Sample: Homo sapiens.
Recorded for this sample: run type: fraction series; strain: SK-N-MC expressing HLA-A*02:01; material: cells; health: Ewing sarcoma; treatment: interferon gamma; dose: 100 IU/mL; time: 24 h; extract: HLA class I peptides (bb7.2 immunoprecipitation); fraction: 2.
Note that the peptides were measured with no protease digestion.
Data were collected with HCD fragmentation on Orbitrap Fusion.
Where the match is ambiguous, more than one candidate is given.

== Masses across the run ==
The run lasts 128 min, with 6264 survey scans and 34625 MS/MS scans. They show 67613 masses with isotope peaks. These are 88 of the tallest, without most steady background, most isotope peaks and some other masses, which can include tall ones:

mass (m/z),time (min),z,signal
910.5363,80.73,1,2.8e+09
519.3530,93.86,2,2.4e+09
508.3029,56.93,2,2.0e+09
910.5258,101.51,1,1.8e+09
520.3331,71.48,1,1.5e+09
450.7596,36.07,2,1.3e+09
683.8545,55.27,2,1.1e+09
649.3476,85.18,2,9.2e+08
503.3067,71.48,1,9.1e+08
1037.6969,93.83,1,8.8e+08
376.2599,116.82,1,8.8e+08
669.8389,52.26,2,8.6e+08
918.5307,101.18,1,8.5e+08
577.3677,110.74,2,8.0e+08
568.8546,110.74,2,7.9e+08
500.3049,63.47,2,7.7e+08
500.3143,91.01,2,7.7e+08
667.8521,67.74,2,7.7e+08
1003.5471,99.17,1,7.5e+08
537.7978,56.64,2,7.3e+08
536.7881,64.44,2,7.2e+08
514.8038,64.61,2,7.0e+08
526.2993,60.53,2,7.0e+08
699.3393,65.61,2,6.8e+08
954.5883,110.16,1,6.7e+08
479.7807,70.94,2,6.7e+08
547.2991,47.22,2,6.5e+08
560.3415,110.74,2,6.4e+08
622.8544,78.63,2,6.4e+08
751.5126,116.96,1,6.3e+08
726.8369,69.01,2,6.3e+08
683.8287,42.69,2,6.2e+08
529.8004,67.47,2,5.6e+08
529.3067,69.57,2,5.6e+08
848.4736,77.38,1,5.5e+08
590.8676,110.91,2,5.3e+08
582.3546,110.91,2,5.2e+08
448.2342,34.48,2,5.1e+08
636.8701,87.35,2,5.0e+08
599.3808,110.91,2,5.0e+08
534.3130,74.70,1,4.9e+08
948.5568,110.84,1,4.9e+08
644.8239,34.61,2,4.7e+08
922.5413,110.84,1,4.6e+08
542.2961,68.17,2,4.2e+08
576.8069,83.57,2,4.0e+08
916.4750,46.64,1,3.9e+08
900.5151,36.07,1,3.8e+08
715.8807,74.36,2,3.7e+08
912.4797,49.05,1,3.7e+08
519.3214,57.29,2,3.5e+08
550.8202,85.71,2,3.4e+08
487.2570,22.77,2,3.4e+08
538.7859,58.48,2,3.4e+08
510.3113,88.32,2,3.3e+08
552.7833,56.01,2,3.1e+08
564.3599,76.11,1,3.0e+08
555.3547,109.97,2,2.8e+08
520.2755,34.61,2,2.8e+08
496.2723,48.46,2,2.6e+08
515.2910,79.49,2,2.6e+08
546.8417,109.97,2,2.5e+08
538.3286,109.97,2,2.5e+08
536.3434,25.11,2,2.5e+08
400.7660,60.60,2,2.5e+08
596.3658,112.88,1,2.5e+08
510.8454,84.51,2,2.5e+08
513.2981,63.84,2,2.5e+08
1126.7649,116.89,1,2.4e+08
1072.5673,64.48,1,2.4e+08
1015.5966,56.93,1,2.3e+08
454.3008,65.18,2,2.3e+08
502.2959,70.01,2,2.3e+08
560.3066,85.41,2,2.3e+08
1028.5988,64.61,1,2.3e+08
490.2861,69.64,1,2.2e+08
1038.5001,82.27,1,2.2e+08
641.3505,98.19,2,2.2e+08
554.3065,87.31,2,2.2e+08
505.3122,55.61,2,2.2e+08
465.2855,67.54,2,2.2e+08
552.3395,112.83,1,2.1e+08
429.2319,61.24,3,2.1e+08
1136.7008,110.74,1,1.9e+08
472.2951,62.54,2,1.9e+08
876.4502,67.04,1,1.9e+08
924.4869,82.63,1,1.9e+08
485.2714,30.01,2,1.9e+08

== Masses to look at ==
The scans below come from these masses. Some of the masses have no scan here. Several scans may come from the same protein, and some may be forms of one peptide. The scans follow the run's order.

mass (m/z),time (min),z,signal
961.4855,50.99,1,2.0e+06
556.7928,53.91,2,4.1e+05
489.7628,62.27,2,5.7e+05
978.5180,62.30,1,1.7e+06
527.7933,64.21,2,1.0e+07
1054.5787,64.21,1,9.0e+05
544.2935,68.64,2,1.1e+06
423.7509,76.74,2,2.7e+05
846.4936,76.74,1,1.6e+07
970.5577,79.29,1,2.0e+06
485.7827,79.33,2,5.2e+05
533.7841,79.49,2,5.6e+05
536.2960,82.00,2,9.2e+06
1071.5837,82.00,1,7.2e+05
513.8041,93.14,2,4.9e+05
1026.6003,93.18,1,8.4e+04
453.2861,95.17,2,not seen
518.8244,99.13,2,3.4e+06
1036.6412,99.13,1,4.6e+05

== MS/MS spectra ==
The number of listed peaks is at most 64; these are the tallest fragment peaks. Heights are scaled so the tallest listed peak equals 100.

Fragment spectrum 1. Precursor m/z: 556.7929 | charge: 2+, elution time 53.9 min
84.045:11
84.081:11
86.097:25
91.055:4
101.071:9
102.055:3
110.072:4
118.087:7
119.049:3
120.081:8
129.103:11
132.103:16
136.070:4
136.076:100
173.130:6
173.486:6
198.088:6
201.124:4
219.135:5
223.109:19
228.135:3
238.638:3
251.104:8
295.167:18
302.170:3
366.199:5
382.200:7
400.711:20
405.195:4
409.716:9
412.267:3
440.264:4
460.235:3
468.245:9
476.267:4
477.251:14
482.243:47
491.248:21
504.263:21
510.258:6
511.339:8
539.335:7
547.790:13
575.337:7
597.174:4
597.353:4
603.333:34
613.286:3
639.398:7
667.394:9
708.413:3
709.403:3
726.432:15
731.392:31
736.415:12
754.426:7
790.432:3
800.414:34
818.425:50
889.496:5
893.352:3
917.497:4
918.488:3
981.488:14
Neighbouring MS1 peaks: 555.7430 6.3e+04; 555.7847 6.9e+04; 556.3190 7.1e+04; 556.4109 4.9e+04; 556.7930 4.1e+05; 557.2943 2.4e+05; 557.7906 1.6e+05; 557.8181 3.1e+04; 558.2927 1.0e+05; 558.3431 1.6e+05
Suggested sequence: RM(+15.99)TVVQSYL [firm]
Annotated peaks: 136.076 Imm-Y, 818.425 b7, 482.243 b8-H2O++, 800.414 b7-H2O, 603.333 b5, 731.392 b6, 86.097 Imm-L/I, 491.248 b8++, 504.263 b4, 400.711 b7-H2O++, 223.109 int(SY-CO), 295.167 y2, 132.103 y1, 981.488 b8, 547.790 precursor-H2O++, 84.045 Imm-Q-NH3, 409.716 b7++, 101.071 Imm-Q, 667.394 b6-CH4SO, 251.104 int(SY), 539.335 b5-CH4SO, 754.426 b7-CH4SO, 382.200 y3, 575.337 a5, 510.258 y4, 173.130 int(TV-CO), 366.199 b6++, 440.264 b4-CH4SO, 405.195 b3, 476.267 a4, 201.124 int(TV), 302.170 b5++, 228.135 int(VQ), 790.432 a7

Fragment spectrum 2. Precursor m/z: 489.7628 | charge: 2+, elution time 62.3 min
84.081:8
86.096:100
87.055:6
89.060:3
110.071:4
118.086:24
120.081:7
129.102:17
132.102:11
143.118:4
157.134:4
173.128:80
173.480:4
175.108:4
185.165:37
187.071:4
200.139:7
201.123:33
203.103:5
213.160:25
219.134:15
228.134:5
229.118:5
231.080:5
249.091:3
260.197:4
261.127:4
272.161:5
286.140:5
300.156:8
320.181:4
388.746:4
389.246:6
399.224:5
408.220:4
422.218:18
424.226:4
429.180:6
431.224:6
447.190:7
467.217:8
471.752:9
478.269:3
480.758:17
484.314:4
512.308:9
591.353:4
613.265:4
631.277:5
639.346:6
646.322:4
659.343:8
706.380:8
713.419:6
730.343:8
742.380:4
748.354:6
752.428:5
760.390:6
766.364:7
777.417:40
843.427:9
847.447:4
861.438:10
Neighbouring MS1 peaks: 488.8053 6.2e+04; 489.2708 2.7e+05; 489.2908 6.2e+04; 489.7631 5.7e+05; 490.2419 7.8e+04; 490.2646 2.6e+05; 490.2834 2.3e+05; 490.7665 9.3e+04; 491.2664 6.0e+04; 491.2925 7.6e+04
Suggested sequence: IVEGLM(+15.99)TTV [firm]
Annotated peaks: 86.096 Imm-L/I, 185.165 a2, 201.123 y2-H2O, 213.160 b2, 118.086 y1, 480.758 precursor-H2O++, 219.134 y2, 861.438 b8, 843.427 b8-H2O, 512.308 b5, 300.156 int(EGL), 659.343 b6, 467.217 y4, 766.364 y7, 447.190 int(EGLM(+15.99)), 760.390 b7, 748.354 y7-H2O, 399.224 b4, 229.118 int(VE), 286.140 int(VEG), 231.080 int(M(+15.99)T-H2O), 203.103 int(TT), 742.380 b7-H2O, 320.181 y3, 484.314 a5, 175.108 int(TT-CO), 261.127 int(LM(+15.99)), 187.071 int(EG), 249.091 int(M(+15.99)T)

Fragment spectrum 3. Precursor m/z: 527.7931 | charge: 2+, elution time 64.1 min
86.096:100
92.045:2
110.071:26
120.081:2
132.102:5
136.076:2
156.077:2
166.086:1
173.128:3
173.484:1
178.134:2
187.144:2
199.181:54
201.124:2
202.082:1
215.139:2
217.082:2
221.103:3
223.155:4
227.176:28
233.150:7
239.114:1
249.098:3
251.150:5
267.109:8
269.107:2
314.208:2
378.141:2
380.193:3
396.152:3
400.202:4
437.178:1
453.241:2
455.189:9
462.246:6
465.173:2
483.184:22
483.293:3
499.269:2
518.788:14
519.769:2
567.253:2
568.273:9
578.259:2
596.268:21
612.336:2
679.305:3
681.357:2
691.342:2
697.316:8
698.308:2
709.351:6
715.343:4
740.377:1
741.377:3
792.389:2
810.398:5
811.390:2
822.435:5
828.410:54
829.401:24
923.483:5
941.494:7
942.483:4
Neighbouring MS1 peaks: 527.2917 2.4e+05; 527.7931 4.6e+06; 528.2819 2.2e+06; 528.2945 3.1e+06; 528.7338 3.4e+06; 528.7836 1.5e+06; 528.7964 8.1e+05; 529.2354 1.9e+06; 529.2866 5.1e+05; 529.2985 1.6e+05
Suggested sequence: LLSEEHITL [firm]
Annotated peaks: 86.096 Imm-L/I, 199.181 a2, 828.410 y7, 227.176 b2, 110.071 Imm-H, 483.184 int(SEEH), 518.788 precursor-H2O++, 267.109 int(EH), 941.494 y8, 233.150 y2, 462.246 b8++, 709.351 b6, 923.483 b8, 251.150 int(HI), 132.102 y1, 822.435 b7, 810.398 y7-H2O, 223.155 int(HI-CO), 249.098 int(EH-H2O), 483.293 y4, 741.377 y6, 396.152 int(EEH), 173.128 int(LS-CO), 380.193 int(EHI), 612.336 y5, 217.082 int(SE), 215.139 y2-H2O, 691.342 b6-H2O, 201.124 int(LS), 453.241 b8-H2O++, 314.208 b3, 681.357 a6, 378.141 int(EEH-H2O), 239.114 int(EH-CO)

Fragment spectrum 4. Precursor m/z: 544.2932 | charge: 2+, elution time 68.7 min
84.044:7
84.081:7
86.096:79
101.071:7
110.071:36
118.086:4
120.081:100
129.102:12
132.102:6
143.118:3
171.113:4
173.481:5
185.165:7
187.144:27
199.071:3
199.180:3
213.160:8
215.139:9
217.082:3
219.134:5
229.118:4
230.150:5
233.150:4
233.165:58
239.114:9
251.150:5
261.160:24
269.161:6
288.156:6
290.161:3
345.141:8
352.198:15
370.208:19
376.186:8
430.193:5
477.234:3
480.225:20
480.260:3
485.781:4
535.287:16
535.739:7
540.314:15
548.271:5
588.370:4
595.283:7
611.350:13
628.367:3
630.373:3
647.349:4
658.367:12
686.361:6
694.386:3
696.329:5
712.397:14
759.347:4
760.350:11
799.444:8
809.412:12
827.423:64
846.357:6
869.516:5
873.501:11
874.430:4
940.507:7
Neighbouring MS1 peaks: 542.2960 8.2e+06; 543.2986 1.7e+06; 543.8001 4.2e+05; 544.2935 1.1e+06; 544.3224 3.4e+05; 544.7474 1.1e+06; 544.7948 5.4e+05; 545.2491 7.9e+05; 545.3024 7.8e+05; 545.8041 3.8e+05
Suggested sequence: FLDTAGIHTL [firm]
Annotated peaks: 120.081 Imm-F, 86.096 Imm-L/I, 827.423 y8, 233.165 a2, 110.071 Imm-H, 261.160 b2, 370.208 y3, 535.287 precursor-H2O++, 540.314 y5, 352.198 y3-H2O, 712.397 y7, 611.350 y6, 809.412 y8-H2O, 239.114 int(HT), 215.139 y2-H2O, 345.141 int(DTAG), 376.186 b3, 940.507 y9, 132.102 y1, 251.150 int(IH), 548.271 b5, 171.113 int(GI), 229.118 int(LD), 233.150 y2, 477.234 b4, 694.386 y7-H2O, 143.118 int(GI-CO), 217.082 int(DT), 199.071 int(DT-H2O)

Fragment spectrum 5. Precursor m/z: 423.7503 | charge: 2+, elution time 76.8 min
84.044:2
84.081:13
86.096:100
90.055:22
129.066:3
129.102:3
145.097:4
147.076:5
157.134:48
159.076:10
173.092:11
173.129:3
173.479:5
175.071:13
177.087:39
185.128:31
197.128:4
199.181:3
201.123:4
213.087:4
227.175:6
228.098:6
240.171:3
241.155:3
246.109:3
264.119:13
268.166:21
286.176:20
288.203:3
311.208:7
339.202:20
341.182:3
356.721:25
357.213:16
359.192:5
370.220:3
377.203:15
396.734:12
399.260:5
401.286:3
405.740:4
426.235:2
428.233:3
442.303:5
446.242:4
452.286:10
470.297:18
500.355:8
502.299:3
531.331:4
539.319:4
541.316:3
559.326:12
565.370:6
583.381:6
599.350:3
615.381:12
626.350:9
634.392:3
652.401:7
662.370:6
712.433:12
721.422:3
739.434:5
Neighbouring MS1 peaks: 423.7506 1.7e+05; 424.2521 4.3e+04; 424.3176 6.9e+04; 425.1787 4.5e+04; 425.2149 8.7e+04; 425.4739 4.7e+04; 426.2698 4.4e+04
Suggested sequence: ALTAILSSA [firm]
Annotated peaks: 86.096 Imm-L/I, 157.134 a2, 177.087 y2, 185.128 b2, 90.055 y1, 268.166 b3-H2O, 339.202 b4-H2O, 286.176 b3, 470.297 b5, 357.213 b4, 377.203 y4, 264.119 y3, 175.071 int(SS), 173.092 int(TA), 159.076 y2-H2O, 452.286 b5-H2O, 652.401 b7-H2O, 662.370 y7, 227.175 int(IL), 565.370 b6-H2O, 583.381 b6, 147.076 int(SS-CO), 399.260 int(LTAI), 739.434 b8-H2O, 442.303 a5, 359.192 y4-H2O, 145.097 int(TA-CO), 201.123 int(LS), 199.181 int(IL-CO), 246.109 y3-H2O, 173.129 int(LS-CO)

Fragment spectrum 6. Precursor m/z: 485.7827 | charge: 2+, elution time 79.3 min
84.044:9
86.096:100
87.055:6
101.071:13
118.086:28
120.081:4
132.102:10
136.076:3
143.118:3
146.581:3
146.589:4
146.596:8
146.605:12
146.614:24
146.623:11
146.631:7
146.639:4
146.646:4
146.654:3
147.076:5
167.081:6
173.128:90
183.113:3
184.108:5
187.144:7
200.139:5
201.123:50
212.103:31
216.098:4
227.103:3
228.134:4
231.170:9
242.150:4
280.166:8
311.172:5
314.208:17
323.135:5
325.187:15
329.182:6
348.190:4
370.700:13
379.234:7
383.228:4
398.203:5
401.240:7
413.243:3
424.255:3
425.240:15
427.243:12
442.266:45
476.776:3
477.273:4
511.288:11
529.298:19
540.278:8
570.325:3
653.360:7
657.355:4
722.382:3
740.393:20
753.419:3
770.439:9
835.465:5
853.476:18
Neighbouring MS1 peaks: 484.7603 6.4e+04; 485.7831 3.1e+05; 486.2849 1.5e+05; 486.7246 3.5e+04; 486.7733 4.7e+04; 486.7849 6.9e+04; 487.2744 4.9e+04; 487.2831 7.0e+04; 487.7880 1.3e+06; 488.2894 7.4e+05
Suggested sequence: SLLSQPNLV [firm]
Annotated peaks: 86.096 Imm-L/I, 173.128 a2, 201.123 b2, 442.266 y4, 212.103 int(PN), 118.086 y1, 740.393 b7, 529.298 b5, 853.476 b8, 314.208 b3, 425.240 y4-NH3, 325.187 int(PNL), 101.071 Imm-Q, 511.288 b5-H2O, 770.439 y7, 231.170 y2, 84.044 Imm-Q-NH3, 401.240 b4, 87.055 Imm-N, 329.182 int(LSQ), 311.172 int(LSQ-H2O), 200.139 int(NL-CO), 184.108 int(PN-CO), 835.465 b8-H2O, 383.228 b4-H2O, 657.355 y6, 477.273 precursor-NH3++, 228.134 int(NL), 216.098 int(SQ), 183.113 b2-H2O, 476.776 precursor-H2O++, 722.382 b7-H2O, 424.255 y4-H2O, 753.419 y7-NH3, 570.325 y5

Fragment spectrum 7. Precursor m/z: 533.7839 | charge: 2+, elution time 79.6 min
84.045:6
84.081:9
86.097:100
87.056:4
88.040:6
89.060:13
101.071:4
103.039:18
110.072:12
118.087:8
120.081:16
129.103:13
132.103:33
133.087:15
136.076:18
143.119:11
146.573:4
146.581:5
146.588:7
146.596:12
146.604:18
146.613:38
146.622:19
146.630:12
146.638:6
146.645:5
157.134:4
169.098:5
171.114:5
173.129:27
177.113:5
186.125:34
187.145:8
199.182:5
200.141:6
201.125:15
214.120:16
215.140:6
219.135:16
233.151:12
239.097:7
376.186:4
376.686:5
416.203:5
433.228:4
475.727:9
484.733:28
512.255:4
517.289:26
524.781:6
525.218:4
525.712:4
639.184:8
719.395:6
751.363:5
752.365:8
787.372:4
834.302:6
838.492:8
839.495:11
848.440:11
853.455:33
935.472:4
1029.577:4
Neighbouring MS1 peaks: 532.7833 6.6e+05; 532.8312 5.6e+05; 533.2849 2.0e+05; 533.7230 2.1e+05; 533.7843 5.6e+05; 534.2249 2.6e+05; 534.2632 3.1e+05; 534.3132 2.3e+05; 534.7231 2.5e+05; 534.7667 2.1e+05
Suggested sequence: NVMKFVESI [firm]
Annotated peaks: 86.097 Imm-L/I, 186.125 a2, 853.455 y7, 132.103 y1, 219.135 y2, 120.081 Imm-F, 214.120 b2, 201.125 y2-H2O, 848.440 b7, 84.081 Imm-K-NH3, 524.781 precursor-H2O++, 84.045 Imm-E-H2O, 719.395 b6, 376.186 int(FVE), 87.056 a1, 935.472 b8

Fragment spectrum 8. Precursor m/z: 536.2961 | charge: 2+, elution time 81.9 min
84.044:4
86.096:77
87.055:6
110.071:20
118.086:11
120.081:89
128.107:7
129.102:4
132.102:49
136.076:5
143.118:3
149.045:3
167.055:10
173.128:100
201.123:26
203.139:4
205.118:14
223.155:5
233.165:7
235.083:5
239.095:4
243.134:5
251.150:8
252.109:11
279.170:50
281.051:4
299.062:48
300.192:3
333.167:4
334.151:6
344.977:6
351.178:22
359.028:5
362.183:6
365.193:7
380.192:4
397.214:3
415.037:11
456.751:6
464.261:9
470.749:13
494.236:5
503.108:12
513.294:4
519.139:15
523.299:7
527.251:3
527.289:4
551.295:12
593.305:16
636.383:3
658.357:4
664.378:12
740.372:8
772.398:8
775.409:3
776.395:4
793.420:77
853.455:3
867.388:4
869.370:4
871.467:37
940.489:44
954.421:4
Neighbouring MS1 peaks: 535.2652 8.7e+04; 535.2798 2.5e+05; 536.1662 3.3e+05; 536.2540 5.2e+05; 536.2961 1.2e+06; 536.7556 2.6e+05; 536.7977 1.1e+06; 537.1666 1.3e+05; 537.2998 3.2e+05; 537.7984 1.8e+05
Suggested sequence: SIVNHLEFL [firm]
Annotated peaks: 173.128 a2, 120.081 Imm-F, 793.420 b7, 86.096 Imm-L/I, 279.170 y2, 132.102 y1, 940.489 b8, 871.467 y7, 201.123 b2, 351.178 int(VNH), 110.071 Imm-H, 470.749 b8++, 664.378 b6, 551.295 b5, 252.109 int(NH), 464.261 int(IVNH), 251.150 int(HL), 772.398 y6, 523.299 a5, 365.193 int(NHL), 362.183 int(HLE-H2O), 87.055 Imm-N, 494.236 int(NHLE), 223.155 int(HL-CO), 243.134 int(LE), 527.289 precursor-H2O++, 776.395 b7-NH3, 84.044 Imm-E-H2O, 658.357 y5, 380.192 int(HLE), 775.409 b7-H2O, 300.192 b3, 636.383 a6, 853.455 y7-H2O, 397.214 b7++

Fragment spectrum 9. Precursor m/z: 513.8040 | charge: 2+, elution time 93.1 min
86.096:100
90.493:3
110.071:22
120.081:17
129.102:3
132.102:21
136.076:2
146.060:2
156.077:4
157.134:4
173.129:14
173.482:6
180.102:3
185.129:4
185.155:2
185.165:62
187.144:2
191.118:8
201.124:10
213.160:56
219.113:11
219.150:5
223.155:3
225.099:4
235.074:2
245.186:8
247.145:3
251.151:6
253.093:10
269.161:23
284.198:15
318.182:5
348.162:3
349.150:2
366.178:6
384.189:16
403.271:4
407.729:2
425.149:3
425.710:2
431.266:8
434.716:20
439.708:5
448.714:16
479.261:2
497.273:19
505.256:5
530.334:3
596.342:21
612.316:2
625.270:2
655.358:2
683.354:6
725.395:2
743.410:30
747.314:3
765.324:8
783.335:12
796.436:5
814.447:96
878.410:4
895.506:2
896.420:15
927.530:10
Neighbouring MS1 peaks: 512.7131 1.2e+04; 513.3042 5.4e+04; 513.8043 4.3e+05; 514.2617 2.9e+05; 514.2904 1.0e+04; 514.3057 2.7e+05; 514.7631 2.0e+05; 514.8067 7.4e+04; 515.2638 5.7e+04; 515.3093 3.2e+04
Suggested sequence: VLAFVLDHL [firm]
Annotated peaks: 86.096 Imm-L/I, 814.447 y7, 185.165 a2, 213.160 b2, 743.410 y6, 269.161 y2, 110.071 Imm-H, 132.102 y1, 596.342 y5, 497.273 y4, 120.081 Imm-F, 384.189 y3, 284.198 b3, 219.113 int(AF), 927.530 y8, 253.093 int(DH), 191.118 int(AF-CO), 431.266 b4, 366.178 y3-H2O, 251.151 y2-H2O, 219.150 int(FV-CO), 318.182 int(AFV), 796.436 y7-H2O, 225.099 int(DH-CO), 157.134 int(LA-CO), 403.271 a4, 185.129 int(LA), 530.334 b5, 247.145 int(FV), 407.729 y7++, 895.506 b8, 725.395 y6-H2O, 479.261 y4-H2O

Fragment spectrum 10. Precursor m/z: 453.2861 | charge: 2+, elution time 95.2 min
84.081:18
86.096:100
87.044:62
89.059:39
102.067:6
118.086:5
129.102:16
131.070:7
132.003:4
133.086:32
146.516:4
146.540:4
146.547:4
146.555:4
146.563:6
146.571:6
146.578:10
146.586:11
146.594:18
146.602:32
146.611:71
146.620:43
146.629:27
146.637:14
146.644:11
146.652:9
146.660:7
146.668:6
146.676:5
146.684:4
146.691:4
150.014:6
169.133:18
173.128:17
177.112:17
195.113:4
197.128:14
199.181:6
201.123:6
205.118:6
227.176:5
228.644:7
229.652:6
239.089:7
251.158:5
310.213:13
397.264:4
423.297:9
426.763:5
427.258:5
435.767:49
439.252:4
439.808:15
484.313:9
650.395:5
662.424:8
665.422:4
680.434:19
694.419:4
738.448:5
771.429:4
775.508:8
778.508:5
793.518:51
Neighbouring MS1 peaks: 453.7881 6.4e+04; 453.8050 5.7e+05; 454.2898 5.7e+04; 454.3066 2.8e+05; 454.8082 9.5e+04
Suggested sequence: unassigned

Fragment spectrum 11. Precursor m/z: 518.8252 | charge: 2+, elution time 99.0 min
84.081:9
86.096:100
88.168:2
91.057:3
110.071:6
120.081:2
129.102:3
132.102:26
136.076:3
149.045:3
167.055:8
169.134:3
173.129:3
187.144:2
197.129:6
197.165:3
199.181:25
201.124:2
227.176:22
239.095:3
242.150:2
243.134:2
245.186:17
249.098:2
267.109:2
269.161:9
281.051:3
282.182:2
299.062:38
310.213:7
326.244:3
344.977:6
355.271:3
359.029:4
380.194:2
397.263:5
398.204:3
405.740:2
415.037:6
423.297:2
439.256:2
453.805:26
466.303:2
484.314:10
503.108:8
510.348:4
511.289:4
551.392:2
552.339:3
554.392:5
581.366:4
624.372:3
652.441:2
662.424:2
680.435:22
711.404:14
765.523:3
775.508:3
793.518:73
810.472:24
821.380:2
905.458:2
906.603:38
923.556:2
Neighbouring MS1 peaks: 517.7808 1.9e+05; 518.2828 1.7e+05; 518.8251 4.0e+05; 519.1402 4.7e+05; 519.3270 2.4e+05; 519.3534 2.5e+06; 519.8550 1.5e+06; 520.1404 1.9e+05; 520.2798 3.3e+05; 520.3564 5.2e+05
Suggested sequence: LLVSLLEHL [firm]
Annotated peaks: 86.096 Imm-L/I, 132.102 y1, 199.181 a2, 810.472 y7, 227.176 b2, 711.404 y6, 269.161 y2, 110.071 Imm-H, 511.289 y4, 398.204 y3, 326.244 b3, 624.372 y5, 380.194 y3-H2O, 923.556 y8, 405.740 y7++
Probable second peptide in the scan: KLLEPVLLL (2+), giving 245.186 y2, 355.271 b3, 484.314 b4, 554.392 y5, 581.366 b5, 680.435 b6, 793.518 b7, 906.603 b8

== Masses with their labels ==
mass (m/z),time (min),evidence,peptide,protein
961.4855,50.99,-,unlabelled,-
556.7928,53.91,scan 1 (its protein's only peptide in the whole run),RM(+15.99)TVVQSYL,ATP2B3 (rests on one peptide)
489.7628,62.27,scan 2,IVEGLM(+15.99)TTV,GAPDH (or a close relative)
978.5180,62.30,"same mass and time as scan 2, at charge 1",IVEGLM(+15.99)TTV,GAPDH (or a close relative)
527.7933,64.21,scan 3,LLSEEHITL,MED13
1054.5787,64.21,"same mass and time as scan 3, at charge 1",LLSEEHITL,MED13
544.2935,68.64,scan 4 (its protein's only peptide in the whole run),FLDTAGIHTL,SLC26A2 (rests on one peptide)
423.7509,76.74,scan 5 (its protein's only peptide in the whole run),ALTAILSSA,CCNH (rests on one peptide)
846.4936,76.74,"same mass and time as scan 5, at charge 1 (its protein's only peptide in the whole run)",ALTAILSSA,CCNH (rests on one peptide)
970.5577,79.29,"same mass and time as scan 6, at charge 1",SLLSQPNLV,MED13
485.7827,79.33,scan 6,SLLSQPNLV,MED13
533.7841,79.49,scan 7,NVMKFVESI,HUWE1
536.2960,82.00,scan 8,SIVNHLEFL,HUWE1
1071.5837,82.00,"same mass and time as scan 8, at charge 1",SIVNHLEFL,HUWE1
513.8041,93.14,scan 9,VLAFVLDHL,HUWE1
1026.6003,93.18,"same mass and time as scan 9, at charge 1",VLAFVLDHL,HUWE1
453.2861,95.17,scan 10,unlabelled,-
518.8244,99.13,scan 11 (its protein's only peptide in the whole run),LLVSLLEHL,EIF2AK1 (rests on one peptide)
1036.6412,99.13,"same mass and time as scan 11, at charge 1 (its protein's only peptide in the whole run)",LLVSLLEHL,EIF2AK1 (rests on one peptide)

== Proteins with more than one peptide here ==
- Scans 3 and 6: 2 peptides of Mediator of RNA polymerase II transcription subunit 13 (MED13, Q9UHV7). These scans cover residues 188-196 and 1472-1480 of its 2174 residues.
- Scans 7, 8 and 9: 3 peptides of E3 ubiquitin-protein ligase HUWE1 (HUWE1, Q7Z6Z7). These scans cover residues 772-780, 2108-2116 and 2673-2681 of its 4374 residues.